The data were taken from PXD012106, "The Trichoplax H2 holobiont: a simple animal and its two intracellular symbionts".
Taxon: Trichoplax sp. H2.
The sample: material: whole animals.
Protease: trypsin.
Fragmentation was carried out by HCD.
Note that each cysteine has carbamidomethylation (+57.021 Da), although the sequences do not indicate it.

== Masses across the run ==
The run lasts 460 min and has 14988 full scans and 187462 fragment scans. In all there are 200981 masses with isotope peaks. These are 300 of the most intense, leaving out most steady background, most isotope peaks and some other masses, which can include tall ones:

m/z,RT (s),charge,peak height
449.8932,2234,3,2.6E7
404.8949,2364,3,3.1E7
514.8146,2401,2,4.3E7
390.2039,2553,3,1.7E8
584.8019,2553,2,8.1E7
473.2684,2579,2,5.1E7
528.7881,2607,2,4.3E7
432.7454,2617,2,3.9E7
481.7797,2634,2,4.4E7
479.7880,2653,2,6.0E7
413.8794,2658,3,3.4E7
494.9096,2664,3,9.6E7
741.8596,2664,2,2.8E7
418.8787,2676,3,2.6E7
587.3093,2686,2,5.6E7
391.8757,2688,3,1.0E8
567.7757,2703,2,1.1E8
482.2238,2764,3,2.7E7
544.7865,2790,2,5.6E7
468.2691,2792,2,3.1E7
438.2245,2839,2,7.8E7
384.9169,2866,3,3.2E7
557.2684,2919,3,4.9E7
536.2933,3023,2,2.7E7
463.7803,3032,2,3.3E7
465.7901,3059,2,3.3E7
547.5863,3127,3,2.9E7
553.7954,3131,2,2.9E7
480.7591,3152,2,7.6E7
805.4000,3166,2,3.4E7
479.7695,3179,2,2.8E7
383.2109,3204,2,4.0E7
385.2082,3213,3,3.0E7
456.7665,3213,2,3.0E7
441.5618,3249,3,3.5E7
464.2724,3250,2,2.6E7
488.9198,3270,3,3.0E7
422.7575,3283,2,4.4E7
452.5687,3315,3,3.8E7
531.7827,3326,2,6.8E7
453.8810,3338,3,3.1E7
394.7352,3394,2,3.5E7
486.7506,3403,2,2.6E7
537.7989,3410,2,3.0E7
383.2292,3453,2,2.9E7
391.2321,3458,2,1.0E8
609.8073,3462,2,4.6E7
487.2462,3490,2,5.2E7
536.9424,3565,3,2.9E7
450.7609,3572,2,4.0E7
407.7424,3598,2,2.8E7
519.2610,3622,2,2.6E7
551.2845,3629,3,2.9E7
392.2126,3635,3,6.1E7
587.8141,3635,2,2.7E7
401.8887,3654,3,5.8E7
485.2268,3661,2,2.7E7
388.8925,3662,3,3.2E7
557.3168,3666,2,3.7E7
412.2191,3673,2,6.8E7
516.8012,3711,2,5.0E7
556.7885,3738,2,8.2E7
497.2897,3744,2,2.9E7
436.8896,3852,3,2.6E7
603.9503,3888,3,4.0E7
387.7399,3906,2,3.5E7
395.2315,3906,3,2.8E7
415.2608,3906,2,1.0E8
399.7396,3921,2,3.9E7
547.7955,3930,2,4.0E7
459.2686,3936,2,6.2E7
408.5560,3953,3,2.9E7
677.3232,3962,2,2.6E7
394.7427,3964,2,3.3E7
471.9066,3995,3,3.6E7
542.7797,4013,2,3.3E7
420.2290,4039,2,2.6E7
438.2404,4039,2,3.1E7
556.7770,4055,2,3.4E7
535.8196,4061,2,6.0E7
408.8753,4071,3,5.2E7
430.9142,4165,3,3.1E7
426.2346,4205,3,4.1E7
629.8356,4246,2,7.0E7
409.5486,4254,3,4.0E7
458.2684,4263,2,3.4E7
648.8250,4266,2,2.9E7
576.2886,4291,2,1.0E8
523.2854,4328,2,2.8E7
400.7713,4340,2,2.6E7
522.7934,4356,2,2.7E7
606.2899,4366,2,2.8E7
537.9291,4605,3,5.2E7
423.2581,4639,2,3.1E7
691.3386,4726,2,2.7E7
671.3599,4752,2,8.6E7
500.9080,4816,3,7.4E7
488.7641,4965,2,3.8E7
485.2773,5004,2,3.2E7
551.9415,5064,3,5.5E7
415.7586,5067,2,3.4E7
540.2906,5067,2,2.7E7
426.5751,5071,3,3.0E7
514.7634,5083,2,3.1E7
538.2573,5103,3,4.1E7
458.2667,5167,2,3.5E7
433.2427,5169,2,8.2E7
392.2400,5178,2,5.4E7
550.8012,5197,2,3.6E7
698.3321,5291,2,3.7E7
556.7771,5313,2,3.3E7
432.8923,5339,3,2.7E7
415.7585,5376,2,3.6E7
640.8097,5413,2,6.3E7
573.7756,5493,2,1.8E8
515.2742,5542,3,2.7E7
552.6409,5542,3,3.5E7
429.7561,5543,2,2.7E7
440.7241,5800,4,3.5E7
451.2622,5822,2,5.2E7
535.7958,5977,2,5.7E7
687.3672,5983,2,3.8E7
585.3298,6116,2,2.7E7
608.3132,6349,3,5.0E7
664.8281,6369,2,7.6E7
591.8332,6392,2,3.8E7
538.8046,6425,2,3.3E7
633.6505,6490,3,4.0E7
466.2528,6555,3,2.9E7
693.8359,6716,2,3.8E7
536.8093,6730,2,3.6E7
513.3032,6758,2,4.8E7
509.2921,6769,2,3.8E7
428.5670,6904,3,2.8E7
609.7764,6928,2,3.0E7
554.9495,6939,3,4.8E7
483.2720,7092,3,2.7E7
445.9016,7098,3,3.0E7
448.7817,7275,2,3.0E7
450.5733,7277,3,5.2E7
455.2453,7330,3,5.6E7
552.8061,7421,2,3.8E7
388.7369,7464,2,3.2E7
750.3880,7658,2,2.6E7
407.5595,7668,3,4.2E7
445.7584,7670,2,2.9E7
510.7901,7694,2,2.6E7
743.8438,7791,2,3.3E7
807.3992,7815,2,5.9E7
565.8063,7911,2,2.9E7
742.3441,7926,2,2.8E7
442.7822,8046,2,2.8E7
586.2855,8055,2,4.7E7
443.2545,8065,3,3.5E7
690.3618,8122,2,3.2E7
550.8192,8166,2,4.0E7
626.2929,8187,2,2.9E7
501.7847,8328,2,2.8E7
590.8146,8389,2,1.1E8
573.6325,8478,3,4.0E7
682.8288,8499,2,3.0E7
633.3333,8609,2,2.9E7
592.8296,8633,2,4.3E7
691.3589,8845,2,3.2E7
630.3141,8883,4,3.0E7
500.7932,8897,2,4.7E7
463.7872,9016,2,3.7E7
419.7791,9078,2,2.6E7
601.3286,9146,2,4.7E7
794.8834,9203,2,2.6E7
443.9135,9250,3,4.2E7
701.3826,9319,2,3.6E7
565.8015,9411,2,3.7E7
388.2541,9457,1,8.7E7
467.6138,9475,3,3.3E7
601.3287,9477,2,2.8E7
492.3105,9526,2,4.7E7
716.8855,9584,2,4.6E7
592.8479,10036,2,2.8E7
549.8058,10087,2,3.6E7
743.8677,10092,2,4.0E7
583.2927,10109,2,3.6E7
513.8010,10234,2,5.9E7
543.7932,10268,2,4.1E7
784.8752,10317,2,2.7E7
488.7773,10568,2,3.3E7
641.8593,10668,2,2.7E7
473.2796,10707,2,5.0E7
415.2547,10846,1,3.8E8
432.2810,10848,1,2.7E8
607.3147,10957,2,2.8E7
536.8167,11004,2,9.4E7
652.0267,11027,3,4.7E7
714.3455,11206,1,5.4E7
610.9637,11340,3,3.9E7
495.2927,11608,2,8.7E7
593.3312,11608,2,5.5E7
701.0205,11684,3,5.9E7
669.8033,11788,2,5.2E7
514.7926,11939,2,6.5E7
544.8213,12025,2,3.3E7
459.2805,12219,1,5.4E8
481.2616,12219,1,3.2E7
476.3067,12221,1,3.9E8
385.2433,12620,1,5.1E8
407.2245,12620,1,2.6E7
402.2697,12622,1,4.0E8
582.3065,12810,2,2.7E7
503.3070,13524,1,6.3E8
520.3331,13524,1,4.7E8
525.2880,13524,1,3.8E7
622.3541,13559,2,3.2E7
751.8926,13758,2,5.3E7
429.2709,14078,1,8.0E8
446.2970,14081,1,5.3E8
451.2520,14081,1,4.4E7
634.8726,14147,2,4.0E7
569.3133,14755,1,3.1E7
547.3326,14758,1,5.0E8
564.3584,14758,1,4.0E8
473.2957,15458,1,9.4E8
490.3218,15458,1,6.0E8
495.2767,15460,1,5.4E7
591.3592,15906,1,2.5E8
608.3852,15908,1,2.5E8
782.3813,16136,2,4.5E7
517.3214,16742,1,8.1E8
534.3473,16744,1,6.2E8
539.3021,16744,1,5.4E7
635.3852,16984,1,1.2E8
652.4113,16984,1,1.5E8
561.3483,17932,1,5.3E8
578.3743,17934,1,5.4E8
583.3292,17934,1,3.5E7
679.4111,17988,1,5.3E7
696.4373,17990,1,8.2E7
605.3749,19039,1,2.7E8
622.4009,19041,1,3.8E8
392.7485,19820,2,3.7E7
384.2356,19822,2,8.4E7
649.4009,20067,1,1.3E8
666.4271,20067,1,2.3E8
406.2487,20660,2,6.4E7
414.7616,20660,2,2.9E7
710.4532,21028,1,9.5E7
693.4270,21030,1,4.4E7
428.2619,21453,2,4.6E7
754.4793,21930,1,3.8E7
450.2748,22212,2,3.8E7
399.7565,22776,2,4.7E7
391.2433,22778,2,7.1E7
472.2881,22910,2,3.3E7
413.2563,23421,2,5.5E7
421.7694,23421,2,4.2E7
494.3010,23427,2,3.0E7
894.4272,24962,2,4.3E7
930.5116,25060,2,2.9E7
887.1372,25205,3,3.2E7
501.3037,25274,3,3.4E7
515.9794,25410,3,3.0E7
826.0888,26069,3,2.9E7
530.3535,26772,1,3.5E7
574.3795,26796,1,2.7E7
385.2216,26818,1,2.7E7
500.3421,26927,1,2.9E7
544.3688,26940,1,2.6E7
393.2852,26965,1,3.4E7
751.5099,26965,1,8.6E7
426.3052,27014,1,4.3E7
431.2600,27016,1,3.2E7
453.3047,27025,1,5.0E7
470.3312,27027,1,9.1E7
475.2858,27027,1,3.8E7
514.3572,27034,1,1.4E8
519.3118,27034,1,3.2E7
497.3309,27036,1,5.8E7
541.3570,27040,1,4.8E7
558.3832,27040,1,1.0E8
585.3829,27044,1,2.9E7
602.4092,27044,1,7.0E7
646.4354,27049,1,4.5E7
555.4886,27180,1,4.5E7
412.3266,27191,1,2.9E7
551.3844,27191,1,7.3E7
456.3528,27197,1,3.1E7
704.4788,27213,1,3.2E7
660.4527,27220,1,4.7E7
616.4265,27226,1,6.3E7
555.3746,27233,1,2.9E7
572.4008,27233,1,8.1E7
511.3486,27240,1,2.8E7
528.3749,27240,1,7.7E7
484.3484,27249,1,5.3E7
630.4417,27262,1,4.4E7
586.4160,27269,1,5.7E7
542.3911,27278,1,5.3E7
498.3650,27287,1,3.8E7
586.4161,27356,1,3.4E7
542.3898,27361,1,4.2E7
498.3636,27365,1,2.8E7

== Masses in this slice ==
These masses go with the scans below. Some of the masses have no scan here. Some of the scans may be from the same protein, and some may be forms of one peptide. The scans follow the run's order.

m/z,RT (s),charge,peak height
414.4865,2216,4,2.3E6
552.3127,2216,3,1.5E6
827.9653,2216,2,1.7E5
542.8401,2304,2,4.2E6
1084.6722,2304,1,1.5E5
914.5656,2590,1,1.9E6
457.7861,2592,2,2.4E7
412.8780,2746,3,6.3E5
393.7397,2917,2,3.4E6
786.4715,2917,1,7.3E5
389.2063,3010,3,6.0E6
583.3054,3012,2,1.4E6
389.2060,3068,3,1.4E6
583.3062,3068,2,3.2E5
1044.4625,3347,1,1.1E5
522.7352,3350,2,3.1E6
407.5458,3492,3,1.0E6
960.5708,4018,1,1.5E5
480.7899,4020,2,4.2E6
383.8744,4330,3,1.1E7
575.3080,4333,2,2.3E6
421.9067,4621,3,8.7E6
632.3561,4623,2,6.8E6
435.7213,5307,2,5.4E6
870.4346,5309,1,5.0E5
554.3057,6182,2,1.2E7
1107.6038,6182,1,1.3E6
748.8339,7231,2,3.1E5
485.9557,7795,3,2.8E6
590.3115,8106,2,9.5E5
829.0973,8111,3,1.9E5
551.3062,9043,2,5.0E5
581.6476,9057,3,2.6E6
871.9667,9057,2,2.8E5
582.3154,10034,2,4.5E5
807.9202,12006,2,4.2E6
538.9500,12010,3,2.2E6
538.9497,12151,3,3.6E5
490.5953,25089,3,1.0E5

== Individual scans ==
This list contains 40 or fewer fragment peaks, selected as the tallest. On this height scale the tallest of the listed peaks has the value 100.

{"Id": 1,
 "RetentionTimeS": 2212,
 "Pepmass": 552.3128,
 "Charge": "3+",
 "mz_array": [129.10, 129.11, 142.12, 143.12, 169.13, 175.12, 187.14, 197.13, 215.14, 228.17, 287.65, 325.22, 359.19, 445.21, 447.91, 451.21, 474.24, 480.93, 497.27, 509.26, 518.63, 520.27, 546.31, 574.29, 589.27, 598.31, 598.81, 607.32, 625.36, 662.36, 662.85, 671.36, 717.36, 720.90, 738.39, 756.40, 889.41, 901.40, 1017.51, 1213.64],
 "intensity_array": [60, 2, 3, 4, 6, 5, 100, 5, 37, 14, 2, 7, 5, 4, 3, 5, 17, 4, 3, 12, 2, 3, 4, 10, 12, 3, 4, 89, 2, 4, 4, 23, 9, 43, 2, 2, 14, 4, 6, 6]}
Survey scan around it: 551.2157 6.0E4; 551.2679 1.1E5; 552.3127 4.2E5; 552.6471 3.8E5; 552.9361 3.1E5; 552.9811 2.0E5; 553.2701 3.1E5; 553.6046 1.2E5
Peak assignments: 187.14 -> a2, 607.32 -> y11++, 720.90 -> y13++, 215.14 -> b2, 671.36 -> y12++, 474.24 -> y4, 228.17 -> int. VK, 889.41 -> y8, 589.27 -> y5, 509.26 -> y9++, 717.36 -> y6, 325.22 -> int. VKP, 1213.64 -> y11, 1017.51 -> y9, 175.12 -> y1, 197.13 -> b2-H2O, 359.19 -> y6++, 662.36 -> y12-H2O++, 662.85 -> y12-NH3++, 480.93 -> y13+++, 598.81 -> y11-NH3++, 546.31 -> parent-H2O+++, 445.21 -> y8++, 447.91 -> y12+++, 598.31 -> y11-H2O++, 497.27 -> int. PVKGD, 518.63 -> y14+++, 625.36 -> int. PVKGDK, 129.11 -> immonium R
Ranking: {"TIVKPVKGDKN[Deamidated]GNQR": "very high"}

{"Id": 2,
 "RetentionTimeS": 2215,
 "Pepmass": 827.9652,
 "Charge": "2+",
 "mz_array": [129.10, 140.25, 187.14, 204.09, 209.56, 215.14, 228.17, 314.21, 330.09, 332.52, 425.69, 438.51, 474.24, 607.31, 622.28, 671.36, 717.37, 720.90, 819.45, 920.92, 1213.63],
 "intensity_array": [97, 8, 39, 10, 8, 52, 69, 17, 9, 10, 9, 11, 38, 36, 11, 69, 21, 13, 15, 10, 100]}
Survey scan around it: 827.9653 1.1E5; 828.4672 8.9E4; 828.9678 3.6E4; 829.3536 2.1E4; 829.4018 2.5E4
The same neutral mass as scan 1, at another charge and at about the same time. Recurring here: scan 1's b2, y4, y6, y11, y11++, y12++ and y13++.
Peak assignments: 1213.63 -> y11, 671.36 -> y12++, 228.17 -> int. VK, 215.14 -> b2, 187.14 -> a2, 474.24 -> y4, 607.31 -> y11++, 717.37 -> y6, 314.21 -> b3, 819.45 -> parent-NH3++, 720.90 -> y13++
Ranking: {"TIVKPVKGDKN[Deamidated]GNQR": "high"}

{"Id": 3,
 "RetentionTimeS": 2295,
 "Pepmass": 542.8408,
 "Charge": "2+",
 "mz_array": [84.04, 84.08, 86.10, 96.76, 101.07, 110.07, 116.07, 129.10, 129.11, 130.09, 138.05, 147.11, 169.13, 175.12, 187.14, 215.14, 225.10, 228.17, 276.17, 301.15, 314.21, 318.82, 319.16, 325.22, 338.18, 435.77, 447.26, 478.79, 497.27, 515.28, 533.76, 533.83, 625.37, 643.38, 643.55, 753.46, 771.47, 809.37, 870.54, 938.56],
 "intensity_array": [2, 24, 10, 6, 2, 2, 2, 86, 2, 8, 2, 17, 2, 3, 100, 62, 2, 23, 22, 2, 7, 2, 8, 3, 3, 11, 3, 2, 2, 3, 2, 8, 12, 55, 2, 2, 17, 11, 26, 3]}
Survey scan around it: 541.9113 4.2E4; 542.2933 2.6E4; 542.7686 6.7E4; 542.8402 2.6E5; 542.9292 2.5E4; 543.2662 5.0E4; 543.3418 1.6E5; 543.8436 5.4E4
Relative to scan 2, the neutral mass is about 570.25 Da lighter. Recurring here: that scan's b2 and b3. Shifted by that mass, divided by the ion's charge: that scan's y6 to 147.11 (y1 here), y11 to 643.38 (y6 here), y13++ to 435.77 (y8++ here).
Peak assignments: 187.14 -> a2, 129.10 -> y1-H2O, 215.14 -> b2, 643.38 -> y6, 870.54 -> y8, 84.08 -> immonium K-NH3, 228.17 -> int. VK, 147.11 -> y1, 771.47 -> y7, 625.37 -> y6-H2O, 435.77 -> y8++, 86.10 -> immonium L/I, 319.16 -> y3, 533.83 -> parent-H2O++, 130.09 -> y1-NH3, 314.21 -> b3, 447.26 -> y4, 938.56 -> b9, 325.22 -> int. VKP, 753.46 -> y7-H2O, 497.27 -> int. PVKGD, 301.15 -> y3-H2O
Ranking: {"TIVKPVKGDK": "very high"}

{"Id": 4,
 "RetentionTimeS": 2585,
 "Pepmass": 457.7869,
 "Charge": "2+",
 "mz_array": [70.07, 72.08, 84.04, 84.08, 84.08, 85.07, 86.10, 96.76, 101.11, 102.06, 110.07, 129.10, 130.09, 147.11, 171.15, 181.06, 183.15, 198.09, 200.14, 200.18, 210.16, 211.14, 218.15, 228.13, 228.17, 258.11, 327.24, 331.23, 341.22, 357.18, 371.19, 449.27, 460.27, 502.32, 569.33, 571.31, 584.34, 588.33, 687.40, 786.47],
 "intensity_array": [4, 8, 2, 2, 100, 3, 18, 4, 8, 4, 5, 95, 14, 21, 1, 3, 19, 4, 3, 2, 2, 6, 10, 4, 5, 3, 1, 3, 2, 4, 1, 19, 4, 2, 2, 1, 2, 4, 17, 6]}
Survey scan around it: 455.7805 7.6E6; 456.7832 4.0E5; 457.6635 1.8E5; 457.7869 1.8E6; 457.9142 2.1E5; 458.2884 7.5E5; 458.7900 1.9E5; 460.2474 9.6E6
Peak assignments: 84.08 -> immonium K-NH3, 129.10 -> y1-H2O, 147.11 -> y1, 449.27 -> parent-NH3++, 86.10 -> immonium L/I, 687.40 -> y6, 130.09 -> y1-NH3, 218.15 -> y2, 101.11 -> a1, 72.08 -> immonium V, 786.47 -> y7, 211.14 -> b2-NH3, 228.17 -> b2, 588.33 -> y5, 357.18 -> int. VQE, 460.27 -> y4, 102.06 -> immonium E, 200.14 -> y2-H2O, 331.23 -> y3, 84.04 -> immonium E-H2O, 200.18 -> a2, 210.16 -> b2-H2O, 584.34 -> b5, 371.19 -> int. QEI, 327.24 -> b3
Ranking: {"KVVQEIAK": "very high"}

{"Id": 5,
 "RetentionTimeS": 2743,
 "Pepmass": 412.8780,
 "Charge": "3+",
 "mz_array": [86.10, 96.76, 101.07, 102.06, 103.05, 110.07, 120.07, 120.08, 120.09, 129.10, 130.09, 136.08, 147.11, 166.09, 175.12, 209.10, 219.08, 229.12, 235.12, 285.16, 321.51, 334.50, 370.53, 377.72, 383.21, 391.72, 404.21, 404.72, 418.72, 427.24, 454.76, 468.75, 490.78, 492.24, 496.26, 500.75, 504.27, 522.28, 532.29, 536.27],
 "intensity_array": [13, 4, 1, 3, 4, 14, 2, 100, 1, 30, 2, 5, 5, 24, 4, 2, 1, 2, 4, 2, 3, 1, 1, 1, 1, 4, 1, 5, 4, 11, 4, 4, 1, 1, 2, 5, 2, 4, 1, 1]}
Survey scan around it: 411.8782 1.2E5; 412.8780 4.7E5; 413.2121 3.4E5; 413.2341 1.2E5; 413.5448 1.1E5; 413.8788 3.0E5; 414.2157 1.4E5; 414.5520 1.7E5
Peak assignments: 120.08 -> immonium F, 129.10 -> b2++, 166.09 -> y1, 110.07 -> immonium H, 427.24 -> b7++, 136.08 -> immonium Y, 500.75 -> b8++, 391.72 -> b6++, 418.72 -> b7-NH3++, 235.12 -> int. PH, 209.10 -> int. HA, 492.24 -> b8-NH3++, 219.08 -> int. AM[Oxidation], 383.21 -> b6-NH3++, 101.07 -> immonium Q, 536.27 -> b9++
Ranking: {"KKQYPHAM[Oxidation]AF": "very high"}

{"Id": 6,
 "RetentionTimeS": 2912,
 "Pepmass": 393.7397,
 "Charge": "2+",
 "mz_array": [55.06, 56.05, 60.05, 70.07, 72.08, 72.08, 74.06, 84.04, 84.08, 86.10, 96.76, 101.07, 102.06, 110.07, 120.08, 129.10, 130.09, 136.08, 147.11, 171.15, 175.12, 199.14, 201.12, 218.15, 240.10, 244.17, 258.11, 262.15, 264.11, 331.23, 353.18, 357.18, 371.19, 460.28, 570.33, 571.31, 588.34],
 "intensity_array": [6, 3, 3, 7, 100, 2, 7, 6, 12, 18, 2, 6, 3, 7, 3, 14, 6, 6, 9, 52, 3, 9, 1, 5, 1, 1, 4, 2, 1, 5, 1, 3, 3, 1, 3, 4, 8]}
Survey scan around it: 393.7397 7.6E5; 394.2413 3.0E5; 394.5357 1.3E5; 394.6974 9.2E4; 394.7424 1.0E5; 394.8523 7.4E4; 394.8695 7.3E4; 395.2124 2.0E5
Relative to scan 4, the neutral mass is about 128.09 Da lighter. Recurring here: that scan's y1, y2, y3, y4 and y5. Moved by the same mass: that scan's b3 to 199.14 (b2 here).
Peak assignments: 72.08 -> immonium V, 171.15 -> a2, 86.10 -> immonium L/I, 129.10 -> y1-H2O, 84.08 -> immonium K-NH3, 147.11 -> y1, 199.14 -> b2, 588.34 -> y5, 84.04 -> immonium E-H2O, 101.07 -> immonium Q, 130.09 -> y1-NH3, 218.15 -> y2, 331.23 -> y3, 571.31 -> y5-NH3, 258.11 -> int. QE, 570.33 -> y5-H2O, 102.06 -> immonium E, 357.18 -> int. VQE, 371.19 -> int. QEI, 353.18 -> int. QEI-H2O, 460.28 -> y4, 201.12 -> y2-NH3, 240.10 -> int. QE-H2O
Ranking: {"VVQEIAK": "very high"}

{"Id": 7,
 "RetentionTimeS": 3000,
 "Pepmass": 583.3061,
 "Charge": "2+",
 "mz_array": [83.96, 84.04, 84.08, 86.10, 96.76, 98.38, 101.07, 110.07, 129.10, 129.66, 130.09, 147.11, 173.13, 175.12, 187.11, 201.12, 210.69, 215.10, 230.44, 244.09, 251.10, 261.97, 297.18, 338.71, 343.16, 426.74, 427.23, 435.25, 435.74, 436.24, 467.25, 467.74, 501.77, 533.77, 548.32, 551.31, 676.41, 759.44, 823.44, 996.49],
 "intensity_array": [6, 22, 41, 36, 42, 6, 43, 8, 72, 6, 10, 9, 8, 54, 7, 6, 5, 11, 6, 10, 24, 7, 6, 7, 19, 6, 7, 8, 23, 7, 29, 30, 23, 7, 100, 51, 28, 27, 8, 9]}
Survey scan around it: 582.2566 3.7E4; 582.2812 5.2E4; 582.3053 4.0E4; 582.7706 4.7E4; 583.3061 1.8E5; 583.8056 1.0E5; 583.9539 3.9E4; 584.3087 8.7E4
Peak assignments: 548.32 -> y4, 175.12 -> y1, 551.31 -> parent-CH4SO++, 101.07 -> immonium Q, 84.08 -> immonium K-NH3, 86.10 -> immonium L/I, 467.74 -> y7-NH3++, 676.41 -> y5, 84.04 -> immonium Q-NH3, 343.16 -> b3, 215.10 -> b2, 823.44 -> y6, 533.77 -> y8++, 338.71 -> y5++, 187.11 -> a2
Ranking: {"VDQM[Oxidation]KPYLR": "very high"}

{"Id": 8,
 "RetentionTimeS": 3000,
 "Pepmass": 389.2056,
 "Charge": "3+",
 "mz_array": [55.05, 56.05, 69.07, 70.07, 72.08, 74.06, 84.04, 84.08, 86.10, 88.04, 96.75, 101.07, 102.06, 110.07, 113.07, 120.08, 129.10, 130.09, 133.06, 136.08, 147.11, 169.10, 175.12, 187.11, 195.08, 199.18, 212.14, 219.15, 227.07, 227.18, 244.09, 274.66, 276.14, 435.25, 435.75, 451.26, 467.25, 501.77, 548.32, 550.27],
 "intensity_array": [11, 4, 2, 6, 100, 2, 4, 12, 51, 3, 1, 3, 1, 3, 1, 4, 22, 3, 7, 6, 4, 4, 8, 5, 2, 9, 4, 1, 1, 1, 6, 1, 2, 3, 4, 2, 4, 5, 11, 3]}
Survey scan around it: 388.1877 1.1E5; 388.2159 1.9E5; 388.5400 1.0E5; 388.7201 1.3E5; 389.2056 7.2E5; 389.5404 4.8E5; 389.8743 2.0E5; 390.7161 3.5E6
Peak assignments: 72.08 -> immonium V, 86.10 -> immonium L/I, 84.08 -> immonium K-NH3, 548.32 -> y4, 175.12 -> y1, 70.07 -> immonium P, 244.09 -> int. DQ, 136.08 -> immonium Y, 187.11 -> a2, 84.04 -> immonium Q-NH3, 88.04 -> immonium D, 101.07 -> immonium Q, 276.14 -> int. M[Oxidation]K, 451.26 -> y3, 274.66 -> y4++
Ranking: {"VDQM[Oxidation]KPYLR": "high"}

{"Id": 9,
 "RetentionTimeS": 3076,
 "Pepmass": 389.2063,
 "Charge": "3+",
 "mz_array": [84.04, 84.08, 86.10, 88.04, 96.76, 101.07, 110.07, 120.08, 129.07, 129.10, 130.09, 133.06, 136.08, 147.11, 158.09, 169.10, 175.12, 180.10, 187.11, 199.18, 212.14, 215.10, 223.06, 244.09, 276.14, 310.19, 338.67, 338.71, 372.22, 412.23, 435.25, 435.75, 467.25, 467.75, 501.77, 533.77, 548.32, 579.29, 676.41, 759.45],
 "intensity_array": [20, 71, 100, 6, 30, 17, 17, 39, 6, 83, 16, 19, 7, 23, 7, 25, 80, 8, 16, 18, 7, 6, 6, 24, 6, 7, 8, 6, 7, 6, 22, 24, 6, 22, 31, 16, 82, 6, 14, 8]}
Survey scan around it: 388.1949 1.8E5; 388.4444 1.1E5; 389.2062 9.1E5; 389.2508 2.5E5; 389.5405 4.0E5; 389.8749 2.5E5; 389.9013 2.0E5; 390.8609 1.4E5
Same neutral mass as scan 7, in a different charge state. The peaks in common include scan 7's b2, y1, y4, y5, y5++ and y8++.
Peak assignments: 86.10 -> immonium L/I, 548.32 -> y4, 175.12 -> y1, 84.08 -> immonium K-NH3, 501.77 -> y8-CH4SO++, 467.75 -> y7-NH3++, 84.04 -> immonium Q-NH3, 101.07 -> immonium Q, 533.77 -> y8++, 187.11 -> a2, 676.41 -> y5, 759.45 -> y6-CH4SO, 158.09 -> y1-NH3, 136.08 -> immonium Y, 88.04 -> immonium D, 412.23 -> y6++, 215.10 -> b2, 338.71 -> y5++
Ranking: {"VDQM[Oxidation]KPYLR": "very high"}

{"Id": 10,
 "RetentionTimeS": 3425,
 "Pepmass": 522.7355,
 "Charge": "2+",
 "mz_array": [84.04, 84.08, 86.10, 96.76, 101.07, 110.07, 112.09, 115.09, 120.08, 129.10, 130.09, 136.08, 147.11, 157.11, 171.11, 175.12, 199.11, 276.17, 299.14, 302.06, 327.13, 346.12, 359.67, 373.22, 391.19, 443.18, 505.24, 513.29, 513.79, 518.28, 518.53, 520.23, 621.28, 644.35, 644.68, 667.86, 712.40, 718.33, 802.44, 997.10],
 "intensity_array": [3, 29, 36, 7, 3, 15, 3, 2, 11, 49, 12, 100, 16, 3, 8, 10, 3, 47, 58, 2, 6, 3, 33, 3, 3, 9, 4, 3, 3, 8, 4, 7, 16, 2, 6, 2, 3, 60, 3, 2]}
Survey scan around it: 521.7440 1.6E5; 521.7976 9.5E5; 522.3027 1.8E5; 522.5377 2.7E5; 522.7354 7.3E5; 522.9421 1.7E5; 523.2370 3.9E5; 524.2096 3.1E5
Peak assignments: 136.08 -> immonium Y, 718.33 -> y6, 299.14 -> a2, 276.17 -> y2, 359.67 -> y6++, 621.28 -> y5, 175.12 -> y1, 443.18 -> int. PTED, 171.11 -> int. PT-CO, 520.23 -> y4, 327.13 -> b2, 84.04 -> immonium E-H2O, 112.09 -> immonium R-NH3, 199.11 -> int. PT, 157.11 -> y1-H2O, 346.12 -> int. TED, 391.19 -> y3
Ranking: {"YYPTEDTR": "very high"}

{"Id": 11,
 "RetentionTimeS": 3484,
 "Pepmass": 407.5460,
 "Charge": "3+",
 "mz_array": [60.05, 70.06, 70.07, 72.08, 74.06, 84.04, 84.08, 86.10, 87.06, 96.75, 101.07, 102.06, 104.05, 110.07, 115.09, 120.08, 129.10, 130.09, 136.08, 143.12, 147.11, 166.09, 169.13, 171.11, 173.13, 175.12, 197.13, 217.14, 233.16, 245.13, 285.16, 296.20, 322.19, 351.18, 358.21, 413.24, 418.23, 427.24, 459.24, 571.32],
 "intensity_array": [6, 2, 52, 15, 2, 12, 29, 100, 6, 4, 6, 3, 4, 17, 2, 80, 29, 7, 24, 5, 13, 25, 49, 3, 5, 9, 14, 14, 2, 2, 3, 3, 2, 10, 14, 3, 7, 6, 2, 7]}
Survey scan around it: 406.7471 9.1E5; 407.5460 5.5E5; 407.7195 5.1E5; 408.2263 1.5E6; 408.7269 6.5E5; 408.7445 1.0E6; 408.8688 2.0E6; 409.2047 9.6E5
Relative to scan 5, the neutral mass is about 16.00 Da lighter. The peaks in common include that scan's b2++, b7++ and y1.
Peak assignments: 120.08 -> immonium F, 70.07 -> immonium P, 84.08 -> immonium K-NH3, 129.10 -> b2++, 166.09 -> y1, 136.08 -> immonium Y, 110.07 -> immonium H, 84.04 -> immonium Q-NH3, 418.23 -> b7-H2O++, 101.07 -> immonium Q, 427.24 -> b7++, 104.05 -> immonium M
Ranking: {"KKQYPHAMAF": "high"}

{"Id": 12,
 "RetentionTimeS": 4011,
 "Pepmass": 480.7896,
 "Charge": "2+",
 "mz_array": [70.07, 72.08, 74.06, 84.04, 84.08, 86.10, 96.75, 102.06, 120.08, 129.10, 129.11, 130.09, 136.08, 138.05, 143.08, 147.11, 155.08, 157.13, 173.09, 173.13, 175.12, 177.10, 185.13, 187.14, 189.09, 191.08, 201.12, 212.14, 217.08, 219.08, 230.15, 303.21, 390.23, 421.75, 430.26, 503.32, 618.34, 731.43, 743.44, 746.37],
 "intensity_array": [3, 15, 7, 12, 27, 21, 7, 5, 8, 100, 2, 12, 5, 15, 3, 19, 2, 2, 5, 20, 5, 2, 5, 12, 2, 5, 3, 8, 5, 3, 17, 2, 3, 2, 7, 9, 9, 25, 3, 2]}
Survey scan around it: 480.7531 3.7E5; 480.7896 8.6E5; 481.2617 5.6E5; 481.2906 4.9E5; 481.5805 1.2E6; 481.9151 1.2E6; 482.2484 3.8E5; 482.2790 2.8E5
Peak assignments: 129.10 -> y1-H2O, 84.08 -> immonium K-NH3, 731.43 -> y7, 86.10 -> immonium L/I, 147.11 -> y1, 230.15 -> b2, 72.08 -> immonium V, 130.09 -> y1-NH3, 503.32 -> y5, 618.34 -> y6, 212.14 -> b2-H2O, 74.06 -> a1, 430.26 -> y8++, 390.23 -> y4, 421.75 -> y8-NH3++, 303.21 -> y3
Ranking: {"TKLDISGVK": "very high"}

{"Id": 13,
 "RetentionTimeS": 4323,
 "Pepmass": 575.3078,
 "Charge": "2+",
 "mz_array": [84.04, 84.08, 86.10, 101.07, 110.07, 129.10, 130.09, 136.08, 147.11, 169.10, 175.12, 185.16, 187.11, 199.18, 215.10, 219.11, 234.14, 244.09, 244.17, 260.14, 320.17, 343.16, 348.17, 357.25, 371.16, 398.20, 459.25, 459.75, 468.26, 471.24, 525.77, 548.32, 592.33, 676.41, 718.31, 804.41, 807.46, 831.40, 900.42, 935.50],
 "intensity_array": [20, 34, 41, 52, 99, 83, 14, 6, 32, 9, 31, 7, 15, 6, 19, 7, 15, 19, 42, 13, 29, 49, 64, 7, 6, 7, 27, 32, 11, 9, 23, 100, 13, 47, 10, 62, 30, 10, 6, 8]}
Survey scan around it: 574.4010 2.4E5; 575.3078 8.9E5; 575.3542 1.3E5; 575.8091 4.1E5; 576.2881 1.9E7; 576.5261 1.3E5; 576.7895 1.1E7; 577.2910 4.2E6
Compared with scan 9, the neutral mass is about 16.00 Da lighter. The peaks in common include scan 9's b2, y1, y4 and y5. Shifted by that mass, divided by the ion's charge: scan 9's y8++ to 525.77.
Peak assignments: 548.32 -> y4, 101.07 -> immonium Q, 343.16 -> b3, 676.41 -> y5, 86.10 -> immonium L/I, 84.08 -> immonium K-NH3, 459.75 -> y7-NH3++, 175.12 -> y1, 807.46 -> y6, 525.77 -> y8++, 84.04 -> immonium Q-NH3, 215.10 -> b2, 187.11 -> a2, 468.26 -> y7++, 136.08 -> immonium Y
Ranking: {"VDQMKPYLR": "very high"}

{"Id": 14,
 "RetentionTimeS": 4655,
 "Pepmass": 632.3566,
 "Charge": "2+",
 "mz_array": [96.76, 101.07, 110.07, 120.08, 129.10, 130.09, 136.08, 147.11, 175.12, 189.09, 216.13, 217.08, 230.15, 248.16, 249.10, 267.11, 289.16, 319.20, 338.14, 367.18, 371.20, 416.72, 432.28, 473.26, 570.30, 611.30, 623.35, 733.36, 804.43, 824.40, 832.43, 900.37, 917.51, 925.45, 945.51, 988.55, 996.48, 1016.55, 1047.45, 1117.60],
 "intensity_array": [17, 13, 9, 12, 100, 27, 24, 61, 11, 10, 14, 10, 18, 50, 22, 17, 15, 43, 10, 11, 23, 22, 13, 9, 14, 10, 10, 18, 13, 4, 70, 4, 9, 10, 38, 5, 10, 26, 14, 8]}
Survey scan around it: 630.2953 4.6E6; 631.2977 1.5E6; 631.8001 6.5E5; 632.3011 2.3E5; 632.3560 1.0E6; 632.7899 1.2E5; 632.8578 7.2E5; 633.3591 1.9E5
Peak assignments: 129.10 -> y1-H2O, 832.43 -> b7, 147.11 -> y1, 248.16 -> y2, 319.20 -> y3, 945.51 -> b8, 130.09 -> y1-NH3, 1016.55 -> b9, 136.08 -> immonium Y, 371.20 -> b3, 416.72 -> b7++, 733.36 -> b6, 230.15 -> y2-H2O, 570.30 -> b5, 804.43 -> a7, 432.28 -> y4, 101.07 -> immonium Q, 367.18 -> b6++, 623.35 -> parent-H2O++, 917.51 -> a8, 473.26 -> b8++, 1117.60 -> b10, 988.55 -> a9
Ranking: {"RVDQAYVIATK": "very high"}

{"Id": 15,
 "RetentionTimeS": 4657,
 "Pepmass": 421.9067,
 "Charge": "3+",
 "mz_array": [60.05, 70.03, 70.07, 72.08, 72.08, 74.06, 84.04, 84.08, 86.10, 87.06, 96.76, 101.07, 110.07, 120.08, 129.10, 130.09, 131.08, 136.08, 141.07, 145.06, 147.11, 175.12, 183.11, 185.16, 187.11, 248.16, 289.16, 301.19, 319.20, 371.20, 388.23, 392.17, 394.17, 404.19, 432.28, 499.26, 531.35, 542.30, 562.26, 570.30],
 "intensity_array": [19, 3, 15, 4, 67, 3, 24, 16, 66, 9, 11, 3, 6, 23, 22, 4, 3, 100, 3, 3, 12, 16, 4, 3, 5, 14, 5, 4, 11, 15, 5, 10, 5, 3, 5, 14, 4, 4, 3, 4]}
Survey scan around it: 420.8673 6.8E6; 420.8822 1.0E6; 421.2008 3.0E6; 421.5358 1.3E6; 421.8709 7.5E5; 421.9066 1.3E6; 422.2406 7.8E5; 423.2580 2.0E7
Same neutral mass as scan 14, at another charge and at about the same time. The peaks in common include scan 14's b3, b5, y1, y2, y3 and y4.
Peak assignments: 136.08 -> immonium Y, 72.08 -> immonium V, 86.10 -> immonium L/I, 84.04 -> immonium Q-NH3, 120.08 -> b2-NH3++, 129.10 -> y1-H2O, 84.08 -> immonium K-NH3, 371.20 -> b3, 248.16 -> y2, 499.26 -> b4, 147.11 -> y1, 319.20 -> y3, 432.28 -> y4, 570.30 -> b5, 531.35 -> y5, 130.09 -> y1-NH3, 301.19 -> y3-H2O, 74.06 -> y1++, 101.07 -> immonium Q
Ranking: {"RVDQAYVIATK": "very high"}

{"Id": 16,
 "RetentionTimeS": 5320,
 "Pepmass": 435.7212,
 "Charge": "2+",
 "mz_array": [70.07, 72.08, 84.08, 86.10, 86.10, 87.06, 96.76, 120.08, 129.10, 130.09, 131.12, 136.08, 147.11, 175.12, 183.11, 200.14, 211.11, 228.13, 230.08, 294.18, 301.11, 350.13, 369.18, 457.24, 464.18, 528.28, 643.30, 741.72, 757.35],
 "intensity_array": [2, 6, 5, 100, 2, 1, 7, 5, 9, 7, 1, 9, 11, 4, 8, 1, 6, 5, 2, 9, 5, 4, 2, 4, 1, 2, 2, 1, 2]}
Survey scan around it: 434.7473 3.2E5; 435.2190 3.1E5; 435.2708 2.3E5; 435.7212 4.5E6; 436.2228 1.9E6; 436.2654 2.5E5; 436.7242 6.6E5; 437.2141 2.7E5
Peak assignments: 86.10 -> immonium L/I, 147.11 -> y1, 136.08 -> immonium Y, 129.10 -> y1-H2O, 294.18 -> y2, 130.09 -> y1-NH3, 211.11 -> b2-NH3, 84.08 -> immonium K-NH3, 228.13 -> b2, 301.11 -> int. NDA, 120.08 -> immonium F, 457.24 -> y3, 350.13 -> int. DAY, 528.28 -> y4, 643.30 -> y5, 230.08 -> int. ND, 757.35 -> y6, 464.18 -> int. NDAY, 200.14 -> a2, 87.06 -> immonium N
Ranking: {"LNDAYFK": "very high"}

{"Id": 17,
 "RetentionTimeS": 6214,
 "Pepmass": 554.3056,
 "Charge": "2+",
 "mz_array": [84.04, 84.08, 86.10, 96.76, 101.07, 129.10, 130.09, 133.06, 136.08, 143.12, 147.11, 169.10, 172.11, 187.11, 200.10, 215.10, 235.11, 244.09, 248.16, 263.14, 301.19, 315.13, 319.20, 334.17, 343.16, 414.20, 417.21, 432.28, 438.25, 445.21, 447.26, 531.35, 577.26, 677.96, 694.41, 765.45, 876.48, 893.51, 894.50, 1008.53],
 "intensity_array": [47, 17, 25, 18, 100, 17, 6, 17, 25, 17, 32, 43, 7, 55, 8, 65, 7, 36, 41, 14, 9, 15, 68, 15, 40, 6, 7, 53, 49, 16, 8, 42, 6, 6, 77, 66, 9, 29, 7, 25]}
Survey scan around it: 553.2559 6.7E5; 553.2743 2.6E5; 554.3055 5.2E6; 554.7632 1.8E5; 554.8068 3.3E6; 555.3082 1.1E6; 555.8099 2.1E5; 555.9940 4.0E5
Relative to scan 15, this peptide measures about 156.10 Da lighter. The peaks in common include that scan's y1, y2, y3, y4 and y5. Moved by the same mass: that scan's b3 to 215.10 (b2 here), b4 to 343.16 (b3 here), b5 to 414.20 (b4 here).
Peak assignments: 101.07 -> immonium Q, 694.41 -> y6, 319.20 -> y3, 765.45 -> y7, 215.10 -> b2, 187.11 -> a2, 432.28 -> y4, 438.25 -> y8-H2O++, 84.04 -> immonium Q-NH3, 531.35 -> y5, 248.16 -> y2, 343.16 -> b3, 244.09 -> int. DQ, 147.11 -> y1, 893.51 -> y8, 1008.53 -> y9, 86.10 -> immonium L/I, 136.08 -> immonium Y, 129.10 -> y1-H2O, 84.08 -> immonium K-NH3, 315.13 -> int. DQA, 334.17 -> int. AYV, 263.14 -> int. YV, 876.48 -> y8-NH3, 301.19 -> y3-H2O, 447.26 -> y8++, 200.10 -> int. QA, 172.11 -> int. QA-CO, 235.11 -> int. AY, 130.09 -> y1-NH3, 577.26 -> b5, 414.20 -> b4
Ranking: {"VDQAYVIATK": "very high"}

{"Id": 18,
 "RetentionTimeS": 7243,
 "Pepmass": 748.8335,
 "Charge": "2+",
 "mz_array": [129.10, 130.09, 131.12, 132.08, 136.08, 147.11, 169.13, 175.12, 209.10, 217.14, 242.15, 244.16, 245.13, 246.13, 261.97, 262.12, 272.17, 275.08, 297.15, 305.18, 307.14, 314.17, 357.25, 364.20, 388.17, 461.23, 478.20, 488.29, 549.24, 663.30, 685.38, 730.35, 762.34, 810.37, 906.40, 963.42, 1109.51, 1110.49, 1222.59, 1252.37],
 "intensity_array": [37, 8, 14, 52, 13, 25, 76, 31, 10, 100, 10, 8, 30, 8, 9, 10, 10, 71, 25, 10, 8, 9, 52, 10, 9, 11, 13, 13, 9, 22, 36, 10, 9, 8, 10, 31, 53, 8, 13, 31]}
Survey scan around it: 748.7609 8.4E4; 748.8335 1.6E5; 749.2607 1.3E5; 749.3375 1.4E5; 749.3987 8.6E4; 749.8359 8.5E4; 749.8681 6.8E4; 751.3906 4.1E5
Peak assignments: 275.08 -> b2, 1109.51 -> y10, 129.10 -> y1-H2O, 147.11 -> y1, 663.30 -> y6, 1222.59 -> y11, 461.23 -> y4, 906.40 -> y8-H2O, 388.17 -> b3, 810.37 -> y7, 130.09 -> y1-NH3
Ranking: {"NCIGQNFAMNEAK": "very high"}

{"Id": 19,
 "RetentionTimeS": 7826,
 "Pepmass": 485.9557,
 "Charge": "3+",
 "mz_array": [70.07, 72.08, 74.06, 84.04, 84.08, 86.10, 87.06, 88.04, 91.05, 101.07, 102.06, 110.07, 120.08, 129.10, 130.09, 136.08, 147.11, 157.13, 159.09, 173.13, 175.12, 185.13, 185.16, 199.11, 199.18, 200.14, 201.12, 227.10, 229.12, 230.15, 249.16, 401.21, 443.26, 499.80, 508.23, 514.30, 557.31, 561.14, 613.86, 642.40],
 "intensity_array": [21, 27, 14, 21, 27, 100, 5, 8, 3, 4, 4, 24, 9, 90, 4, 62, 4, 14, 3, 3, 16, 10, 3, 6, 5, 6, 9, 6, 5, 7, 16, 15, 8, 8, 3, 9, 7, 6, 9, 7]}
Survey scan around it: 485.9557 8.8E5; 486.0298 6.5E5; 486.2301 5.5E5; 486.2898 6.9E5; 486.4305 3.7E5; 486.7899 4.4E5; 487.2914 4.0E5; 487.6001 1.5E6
Peak assignments: 86.10 -> immonium L/I, 72.08 -> immonium V, 84.08 -> immonium K-NH3, 84.04 -> immonium E-H2O, 70.07 -> immonium P, 175.12 -> y1, 401.21 -> y3, 74.06 -> a1, 514.30 -> y4, 613.86 -> y11++, 201.12 -> int. IS, 499.80 -> y9++, 443.26 -> y8++, 88.04 -> immonium D, 642.40 -> y5, 230.15 -> b2, 557.31 -> y10++, 199.11 -> int. PE-CO, 227.10 -> int. PE, 229.12 -> int. LD, 102.06 -> immonium E, 173.13 -> int. IS-CO
Ranking: {"TKLDISGVKLPER": "very high"}

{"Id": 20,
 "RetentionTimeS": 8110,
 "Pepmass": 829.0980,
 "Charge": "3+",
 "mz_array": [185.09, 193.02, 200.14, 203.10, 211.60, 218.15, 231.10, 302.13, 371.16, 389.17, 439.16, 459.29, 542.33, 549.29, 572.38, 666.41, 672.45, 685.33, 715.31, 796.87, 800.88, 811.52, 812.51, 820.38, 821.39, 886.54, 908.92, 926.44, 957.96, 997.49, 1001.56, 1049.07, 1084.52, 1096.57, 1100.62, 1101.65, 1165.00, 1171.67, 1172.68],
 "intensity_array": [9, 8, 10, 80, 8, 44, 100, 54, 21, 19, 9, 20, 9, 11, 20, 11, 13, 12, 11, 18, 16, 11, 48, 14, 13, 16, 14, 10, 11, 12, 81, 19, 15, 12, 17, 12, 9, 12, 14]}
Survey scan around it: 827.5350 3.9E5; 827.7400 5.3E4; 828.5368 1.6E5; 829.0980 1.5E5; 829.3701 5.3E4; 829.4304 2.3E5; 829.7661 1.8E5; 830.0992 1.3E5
Peak assignments: 231.10 -> b2, 1001.56 -> y10, 203.10 -> a2, 302.13 -> b3, 218.15 -> y2, 371.16 -> b4-H2O, 459.29 -> y5, 572.38 -> y6, 389.17 -> b4, 1049.07 -> y20++, 1100.62 -> y11, 886.54 -> y9, 1171.67 -> y12, 200.14 -> y2-H2O, 185.09 -> int. SP
Ranking: {"TEASPEKKEDQAAVDSQVIAAVAK": "high"}

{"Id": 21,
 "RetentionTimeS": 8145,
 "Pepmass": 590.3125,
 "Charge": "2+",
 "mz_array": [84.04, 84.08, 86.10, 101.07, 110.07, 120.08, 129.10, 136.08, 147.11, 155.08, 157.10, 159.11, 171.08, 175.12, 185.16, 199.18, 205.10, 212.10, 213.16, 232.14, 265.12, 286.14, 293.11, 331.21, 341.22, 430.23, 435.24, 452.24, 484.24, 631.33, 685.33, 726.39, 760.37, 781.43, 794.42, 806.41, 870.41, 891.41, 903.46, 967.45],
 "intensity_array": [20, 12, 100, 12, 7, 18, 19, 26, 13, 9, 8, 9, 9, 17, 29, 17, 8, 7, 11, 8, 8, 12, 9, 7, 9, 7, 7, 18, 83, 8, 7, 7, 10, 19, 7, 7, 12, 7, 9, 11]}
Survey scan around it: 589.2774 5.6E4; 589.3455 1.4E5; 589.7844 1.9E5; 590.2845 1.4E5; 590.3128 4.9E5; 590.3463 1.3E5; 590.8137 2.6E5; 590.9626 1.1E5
Peak assignments: 86.10 -> immonium L/I, 484.24 -> y9++, 185.16 -> a2, 136.08 -> immonium Y, 452.24 -> y9-CH4SO++, 175.12 -> y1, 870.41 -> y8, 213.16 -> b2, 155.08 -> int. PG, 903.46 -> y9-CH4SO, 806.41 -> y8-CH4SO, 212.10 -> int. PGG, 685.33 -> y5
Ranking: {"VLPGGAM[Oxidation]LYSR": "high"}

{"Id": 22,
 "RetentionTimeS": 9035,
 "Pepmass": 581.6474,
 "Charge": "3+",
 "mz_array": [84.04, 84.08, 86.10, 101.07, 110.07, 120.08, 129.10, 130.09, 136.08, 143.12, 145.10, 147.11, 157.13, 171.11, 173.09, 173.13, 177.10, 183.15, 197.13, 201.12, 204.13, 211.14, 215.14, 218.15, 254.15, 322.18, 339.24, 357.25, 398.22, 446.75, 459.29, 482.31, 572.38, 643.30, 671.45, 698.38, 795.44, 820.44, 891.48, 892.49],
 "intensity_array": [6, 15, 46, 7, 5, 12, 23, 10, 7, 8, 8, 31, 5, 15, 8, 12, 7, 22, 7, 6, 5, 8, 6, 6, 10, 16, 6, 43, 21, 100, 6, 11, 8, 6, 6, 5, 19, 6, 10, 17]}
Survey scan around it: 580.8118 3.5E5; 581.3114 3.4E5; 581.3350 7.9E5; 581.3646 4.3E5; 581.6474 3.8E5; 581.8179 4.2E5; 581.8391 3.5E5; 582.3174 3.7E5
Against scan 20, the neutral mass is about 742.35 Da lighter. Shared peaks include scan 20's y2, y5 and y6.
Peak assignments: 86.10 -> immonium L/I, 147.11 -> y1, 129.10 -> y1-H2O, 84.08 -> immonium K-NH3, 130.09 -> y1-NH3, 572.38 -> y6, 101.07 -> immonium Q, 84.04 -> immonium E-H2O, 643.30 -> b6, 201.12 -> y2-NH3, 459.29 -> y5, 218.15 -> y2, 671.45 -> y7
Ranking: {"KEDQAAVDSQVIAAVAK": "high"}
Probable co-eluting peptide: IGVPPSEPLPR (2+, m/z 581.34): 171.11 -> b2, 482.31 -> y4, 698.38 -> y6, 795.44 -> y7, 892.49 -> y8

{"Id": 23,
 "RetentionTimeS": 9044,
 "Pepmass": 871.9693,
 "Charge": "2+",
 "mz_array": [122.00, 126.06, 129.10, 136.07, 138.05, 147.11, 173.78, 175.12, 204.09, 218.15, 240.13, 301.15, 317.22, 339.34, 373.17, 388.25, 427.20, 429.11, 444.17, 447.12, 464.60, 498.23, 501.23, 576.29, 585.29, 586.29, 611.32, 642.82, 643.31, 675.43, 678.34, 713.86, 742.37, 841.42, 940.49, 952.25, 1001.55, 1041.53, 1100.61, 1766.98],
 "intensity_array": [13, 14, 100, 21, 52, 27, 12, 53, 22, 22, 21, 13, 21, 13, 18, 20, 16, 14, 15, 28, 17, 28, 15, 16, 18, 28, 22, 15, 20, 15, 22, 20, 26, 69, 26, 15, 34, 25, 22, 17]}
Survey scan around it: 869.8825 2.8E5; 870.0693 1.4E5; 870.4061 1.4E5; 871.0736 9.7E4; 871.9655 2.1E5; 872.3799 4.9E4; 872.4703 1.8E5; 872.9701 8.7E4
Same neutral mass as scan 22, in a different charge state and at about the same time. The peaks in common include that scan's b6, y1 and y2.
Peak assignments: 129.10 -> y1-H2O, 1001.55 -> y10, 586.29 -> b11++, 147.11 -> y1, 742.37 -> b7, 218.15 -> y2, 678.34 -> b13++, 1100.61 -> y11, 317.22 -> y3, 240.13 -> b2-H2O, 388.25 -> y4, 643.31 -> b6, 713.86 -> b14++, 373.17 -> b3, 501.23 -> b4, 642.82 -> b12++, 444.17 -> int. EDQA
Ranking: {"KEDQAAVDSQVIAAVAK": "very high"}

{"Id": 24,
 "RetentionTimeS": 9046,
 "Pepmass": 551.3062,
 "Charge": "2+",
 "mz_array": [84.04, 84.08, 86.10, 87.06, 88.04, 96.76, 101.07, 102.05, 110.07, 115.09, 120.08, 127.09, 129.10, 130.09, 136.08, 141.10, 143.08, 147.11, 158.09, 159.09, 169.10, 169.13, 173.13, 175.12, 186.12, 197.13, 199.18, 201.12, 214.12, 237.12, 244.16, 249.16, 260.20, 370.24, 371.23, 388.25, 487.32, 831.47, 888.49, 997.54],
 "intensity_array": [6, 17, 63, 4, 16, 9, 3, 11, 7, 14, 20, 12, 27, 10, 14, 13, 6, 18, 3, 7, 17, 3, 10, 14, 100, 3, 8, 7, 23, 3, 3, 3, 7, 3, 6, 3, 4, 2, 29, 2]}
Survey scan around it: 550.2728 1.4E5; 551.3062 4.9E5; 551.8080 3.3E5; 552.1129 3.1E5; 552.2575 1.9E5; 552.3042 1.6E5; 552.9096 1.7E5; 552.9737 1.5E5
Peak assignments: 186.12 -> a2, 86.10 -> immonium L/I, 888.49 -> y8, 129.10 -> y1-H2O, 214.12 -> b2, 147.11 -> y1, 84.08 -> immonium K-NH3, 130.09 -> y1-NH3, 260.20 -> y2, 159.09 -> immonium W, 84.04 -> immonium Q-NH3, 371.23 -> y3-NH3, 87.06 -> a1, 487.32 -> y4, 101.07 -> immonium Q, 370.24 -> y3-H2O, 388.25 -> y3, 831.47 -> y7
Ranking: {"NVGGTWVQLK": "very high"}

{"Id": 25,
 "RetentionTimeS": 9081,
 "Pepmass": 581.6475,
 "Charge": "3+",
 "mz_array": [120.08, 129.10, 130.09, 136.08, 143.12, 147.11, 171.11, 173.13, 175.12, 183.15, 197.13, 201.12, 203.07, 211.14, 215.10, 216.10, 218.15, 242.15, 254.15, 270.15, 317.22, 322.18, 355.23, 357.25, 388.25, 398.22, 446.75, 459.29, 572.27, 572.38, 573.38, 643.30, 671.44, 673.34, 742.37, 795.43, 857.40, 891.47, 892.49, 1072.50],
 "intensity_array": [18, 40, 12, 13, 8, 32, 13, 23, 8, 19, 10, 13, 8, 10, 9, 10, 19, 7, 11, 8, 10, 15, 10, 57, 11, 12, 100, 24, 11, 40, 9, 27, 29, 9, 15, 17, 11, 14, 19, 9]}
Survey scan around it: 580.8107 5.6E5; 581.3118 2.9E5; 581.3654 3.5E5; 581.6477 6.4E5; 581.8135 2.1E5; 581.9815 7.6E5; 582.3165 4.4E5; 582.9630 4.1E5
The same precursor as scan 22. The peaks in common include scan 22's b6, y1, y2, y5, y6 and y7.
Peak assignments: 129.10 -> y1-H2O, 572.38 -> y6, 147.11 -> y1, 671.44 -> y7, 643.30 -> b6, 459.29 -> y5, 218.15 -> y2, 742.37 -> b7, 201.12 -> y2-NH3, 130.09 -> y1-NH3, 857.40 -> b8, 388.25 -> y4, 317.22 -> y3, 355.23 -> int. VIAA, 1072.50 -> b10, 242.15 -> int. AAV
Ranking: {"KEDQAAVDSQVIAAVAK": "very high"}

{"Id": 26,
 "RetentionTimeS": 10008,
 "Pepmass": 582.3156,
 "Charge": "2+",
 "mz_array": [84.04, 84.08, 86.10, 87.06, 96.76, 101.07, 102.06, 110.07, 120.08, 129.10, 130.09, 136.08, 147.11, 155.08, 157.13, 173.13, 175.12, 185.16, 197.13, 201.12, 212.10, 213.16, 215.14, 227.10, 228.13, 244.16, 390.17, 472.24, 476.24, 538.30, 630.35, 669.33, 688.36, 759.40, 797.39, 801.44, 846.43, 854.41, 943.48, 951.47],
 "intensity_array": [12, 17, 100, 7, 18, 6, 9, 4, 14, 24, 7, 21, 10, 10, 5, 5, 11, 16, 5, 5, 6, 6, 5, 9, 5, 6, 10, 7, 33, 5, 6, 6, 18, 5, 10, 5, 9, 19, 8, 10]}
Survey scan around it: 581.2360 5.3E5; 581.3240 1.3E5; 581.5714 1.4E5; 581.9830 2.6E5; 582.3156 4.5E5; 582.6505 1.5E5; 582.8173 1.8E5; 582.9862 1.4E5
Compared with scan 21, this peptide measures about 15.99 Da lighter. Recurring here: scan 21's b2 and y1. Moved by the same mass, divided by the ion's charge: that scan's y5 to 669.33, y8 to 854.41, y9++ to 476.24.
Peak assignments: 86.10 -> immonium L/I, 476.24 -> y9++, 136.08 -> immonium Y, 854.41 -> y8, 185.16 -> a2, 175.12 -> y1, 797.39 -> y7, 155.08 -> int. PG, 951.47 -> y9, 212.10 -> int. PGG, 213.16 -> b2, 669.33 -> y5, 538.30 -> y4
Ranking: {"VLPGGAMLYSR": "very high"}

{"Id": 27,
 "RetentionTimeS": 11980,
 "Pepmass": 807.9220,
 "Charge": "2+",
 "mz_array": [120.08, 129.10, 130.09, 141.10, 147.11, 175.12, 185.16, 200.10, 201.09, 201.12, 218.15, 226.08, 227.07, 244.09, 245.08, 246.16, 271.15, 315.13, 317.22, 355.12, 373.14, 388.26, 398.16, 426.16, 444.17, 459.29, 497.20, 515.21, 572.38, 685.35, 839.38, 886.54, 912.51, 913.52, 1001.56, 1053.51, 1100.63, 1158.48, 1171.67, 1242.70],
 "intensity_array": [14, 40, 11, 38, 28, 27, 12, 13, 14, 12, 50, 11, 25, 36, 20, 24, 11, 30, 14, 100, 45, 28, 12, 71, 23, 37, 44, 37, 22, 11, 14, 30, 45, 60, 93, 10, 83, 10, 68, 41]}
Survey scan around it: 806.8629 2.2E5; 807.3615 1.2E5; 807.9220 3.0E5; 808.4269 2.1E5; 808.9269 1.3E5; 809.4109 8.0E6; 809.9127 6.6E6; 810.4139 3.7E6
Compared with scan 22, this peptide measures about 128.09 Da lighter. Recurring here: scan 22's y1, y2, y5 and y6. Shifted by that mass: that scan's b6 to 515.21 (b5 here).
Peak assignments: 355.12 -> b3-H2O, 1001.56 -> y10, 1100.63 -> y11, 426.16 -> b4-H2O, 1171.67 -> y12, 218.15 -> y2, 373.14 -> b3, 497.20 -> b5-H2O, 1242.70 -> y13, 129.10 -> y1-H2O, 515.21 -> b5, 459.29 -> y5, 244.09 -> int. DQ, 315.13 -> int. DQA, 886.54 -> y9, 147.11 -> y1, 388.26 -> y4, 227.07 -> b2-H2O, 444.17 -> b4, 572.38 -> y6, 245.08 -> b2, 317.22 -> y3, 200.10 -> int. QA, 201.12 -> y2-NH3, 130.09 -> y1-NH3
Ranking: {"EDQAAVDSQVIAAVAK": "very high"}

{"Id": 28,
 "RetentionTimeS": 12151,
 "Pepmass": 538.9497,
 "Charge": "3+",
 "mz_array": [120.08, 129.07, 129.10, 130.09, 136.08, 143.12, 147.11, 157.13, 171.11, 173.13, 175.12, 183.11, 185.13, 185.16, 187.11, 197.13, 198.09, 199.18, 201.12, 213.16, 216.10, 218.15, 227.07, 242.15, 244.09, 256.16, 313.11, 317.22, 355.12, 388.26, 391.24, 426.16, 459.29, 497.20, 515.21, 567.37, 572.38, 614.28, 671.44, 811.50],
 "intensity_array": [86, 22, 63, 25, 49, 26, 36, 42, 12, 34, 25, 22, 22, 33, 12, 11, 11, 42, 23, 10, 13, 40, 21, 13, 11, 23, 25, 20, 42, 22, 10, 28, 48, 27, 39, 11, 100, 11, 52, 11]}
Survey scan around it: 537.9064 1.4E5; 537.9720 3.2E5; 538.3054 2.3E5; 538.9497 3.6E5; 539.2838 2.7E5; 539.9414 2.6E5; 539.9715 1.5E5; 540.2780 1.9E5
Same neutral mass as scan 27, in a different charge state, but 3 min later. Recurring here: scan 27's b5, y1, y2, y3, y4, y5 and y6.
Peak assignments: 572.38 -> y6, 129.10 -> y1-H2O, 671.44 -> y7, 459.29 -> y5, 355.12 -> b3-H2O, 157.13 -> int. IA-CO, 218.15 -> y2, 515.21 -> b5, 147.11 -> y1, 185.16 -> int. VI-CO, 426.16 -> b4-H2O, 497.20 -> b5-H2O, 143.12 -> int. AV-CO, 130.09 -> y1-NH3, 256.16 -> int. IAA, 201.12 -> y2-NH3, 185.13 -> int. IA, 388.26 -> y4, 227.07 -> b2-H2O, 317.22 -> y3, 242.15 -> int. AAV, 216.10 -> int. SQ, 171.11 -> int. AV, 198.09 -> int. SQ-H2O, 614.28 -> b6, 244.09 -> int. DQ, 213.16 -> int. VI
Ranking: {"EDQAAVDSQVIAAVAK": "very high"}

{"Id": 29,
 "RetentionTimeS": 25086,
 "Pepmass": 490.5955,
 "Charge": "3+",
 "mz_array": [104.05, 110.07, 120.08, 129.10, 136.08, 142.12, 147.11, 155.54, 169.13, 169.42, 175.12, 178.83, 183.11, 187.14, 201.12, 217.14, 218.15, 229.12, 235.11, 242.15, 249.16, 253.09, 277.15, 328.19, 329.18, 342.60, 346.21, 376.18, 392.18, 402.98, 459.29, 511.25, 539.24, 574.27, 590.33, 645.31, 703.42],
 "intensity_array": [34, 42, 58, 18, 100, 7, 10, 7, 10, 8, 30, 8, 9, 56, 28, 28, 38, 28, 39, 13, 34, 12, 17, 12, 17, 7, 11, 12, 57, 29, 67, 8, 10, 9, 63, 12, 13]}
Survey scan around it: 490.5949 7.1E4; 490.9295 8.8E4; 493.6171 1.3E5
Peak assignments: 136.08 -> immonium Y, 459.29 -> y4, 590.33 -> y5, 120.08 -> immonium F, 392.18 -> b3, 218.15 -> y2, 104.05 -> immonium M, 249.16 -> a2, 229.12 -> int. LD, 201.12 -> y2-NH3, 129.10 -> y1-H2O, 277.15 -> b2, 329.18 -> y3-NH3, 242.15 -> int. LQ, 703.42 -> y6, 376.18 -> int. LDF, 328.19 -> y3-H2O, 346.21 -> y3, 147.11 -> y1, 539.24 -> b4, 511.25 -> a4
Ranking: {"YLDFLDIMLQAK": "very high"}

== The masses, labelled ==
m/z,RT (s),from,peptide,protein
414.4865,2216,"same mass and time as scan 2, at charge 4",TIVKPVKGDKN[Deamidated]GNQR,Large ribosomal subunit protein eL6 (B3RMU2)
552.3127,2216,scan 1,TIVKPVKGDKN[Deamidated]GNQR,Large ribosomal subunit protein eL6 (B3RMU2)
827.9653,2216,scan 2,TIVKPVKGDKN[Deamidated]GNQR,Large ribosomal subunit protein eL6 (B3RMU2)
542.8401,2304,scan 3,TIVKPVKGDK,Large ribosomal subunit protein eL6 (B3RMU2)
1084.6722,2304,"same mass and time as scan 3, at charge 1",TIVKPVKGDK,Large ribosomal subunit protein eL6 (B3RMU2)
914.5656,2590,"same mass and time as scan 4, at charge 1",KVVQEIAK,Large ribosomal subunit protein eL6 (B3RMU2)
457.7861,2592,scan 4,KVVQEIAK,Large ribosomal subunit protein eL6 (B3RMU2)
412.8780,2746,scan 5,KKQYPHAM[Oxidation]AF,Large ribosomal subunit protein eL6 (B3RMU2)
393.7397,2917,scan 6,VVQEIAK,Large ribosomal subunit protein eL6 (B3RMU2)
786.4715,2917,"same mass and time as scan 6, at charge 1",VVQEIAK,Large ribosomal subunit protein eL6 (B3RMU2)
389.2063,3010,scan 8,VDQM[Oxidation]KPYLR,Large ribosomal subunit protein eL6 (B3RMU2)
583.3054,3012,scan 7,VDQM[Oxidation]KPYLR,Large ribosomal subunit protein eL6 (B3RMU2)
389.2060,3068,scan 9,VDQM[Oxidation]KPYLR,Large ribosomal subunit protein eL6 (B3RMU2)
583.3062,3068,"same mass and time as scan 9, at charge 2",VDQM[Oxidation]KPYLR,Large ribosomal subunit protein eL6 (B3RMU2)
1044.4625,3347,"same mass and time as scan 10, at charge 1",YYPTEDTR,Large ribosomal subunit protein eL6 (B3RMU2)
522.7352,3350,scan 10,YYPTEDTR,Large ribosomal subunit protein eL6 (B3RMU2)
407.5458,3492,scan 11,KKQYPHAMAF,Large ribosomal subunit protein eL6 (B3RMU2)
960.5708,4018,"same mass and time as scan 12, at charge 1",TKLDISGVK,Large ribosomal subunit protein eL6 (B3RMU2)
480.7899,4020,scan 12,TKLDISGVK,Large ribosomal subunit protein eL6 (B3RMU2)
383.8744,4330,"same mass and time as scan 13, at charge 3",VDQMKPYLR,Large ribosomal subunit protein eL6 (B3RMU2)
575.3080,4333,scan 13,VDQMKPYLR,Large ribosomal subunit protein eL6 (B3RMU2)
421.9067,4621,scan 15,RVDQAYVIATK,Large ribosomal subunit protein eL6 (B3RMU2)
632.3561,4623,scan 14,RVDQAYVIATK,Large ribosomal subunit protein eL6 (B3RMU2)
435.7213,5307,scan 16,LNDAYFK,Large ribosomal subunit protein eL6 (B3RMU2)
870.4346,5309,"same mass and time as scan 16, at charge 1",LNDAYFK,Large ribosomal subunit protein eL6 (B3RMU2)
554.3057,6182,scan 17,VDQAYVIATK,Large ribosomal subunit protein eL6 (B3RMU2)
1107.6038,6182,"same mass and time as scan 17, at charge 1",VDQAYVIATK,Large ribosomal subunit protein eL6 (B3RMU2)
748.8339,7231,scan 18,NCIGQNFAMNEAK,Cytochrome P450 (B3SCC6)
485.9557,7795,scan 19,TKLDISGVKLPER,Large ribosomal subunit protein eL6 (B3RMU2)
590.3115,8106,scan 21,VLPGGAM[Oxidation]LYSR,Large ribosomal subunit protein eL6 (B3RMU2)
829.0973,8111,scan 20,TEASPEKKEDQAAVDSQVIAAVAK,Large ribosomal subunit protein eL6 (B3RMU2)
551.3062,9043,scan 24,NVGGTWVQLK,Cytochrome P450 (B3SCC6)
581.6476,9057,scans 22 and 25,KEDQAAVDSQVIAAVAK,Large ribosomal subunit protein eL6 (B3RMU2)
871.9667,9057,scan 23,KEDQAAVDSQVIAAVAK,Large ribosomal subunit protein eL6 (B3RMU2)
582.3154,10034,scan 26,VLPGGAMLYSR,Large ribosomal subunit protein eL6 (B3RMU2)
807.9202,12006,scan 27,EDQAAVDSQVIAAVAK,Large ribosomal subunit protein eL6 (B3RMU2)
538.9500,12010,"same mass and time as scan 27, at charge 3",EDQAAVDSQVIAAVAK,Large ribosomal subunit protein eL6 (B3RMU2)
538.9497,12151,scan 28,EDQAAVDSQVIAAVAK,Large ribosomal subunit protein eL6 (B3RMU2)
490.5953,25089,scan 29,YLDFLDIMLQAK,Cytochrome P450 (B3SCC6)

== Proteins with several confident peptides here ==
- Scans 1, 2, 3, 4, 5, 6, 7, 8, 9, 10, 11, 12, 13, 14, 15, 16, 17, 19, 20, 21, 22, 23, 25, 26, 27 and 28: 16 peptides of Large ribosomal subunit protein eL6 (TRIADDRAFT_37142, B3RMU2, Trichoplax adhaerens). These scans cover residues 11-21, 40-62, 72-79, 141-171, 191-223 and 230-239 of its 239 residues.
- Scans 18, 24 and 29: 3 peptides of Cytochrome P450 (TRIADDRAFT_33160, B3SCC6, Trichoplax adhaerens). These scans cover residues 267-278, 436-448 and 478-487 of its 491 residues.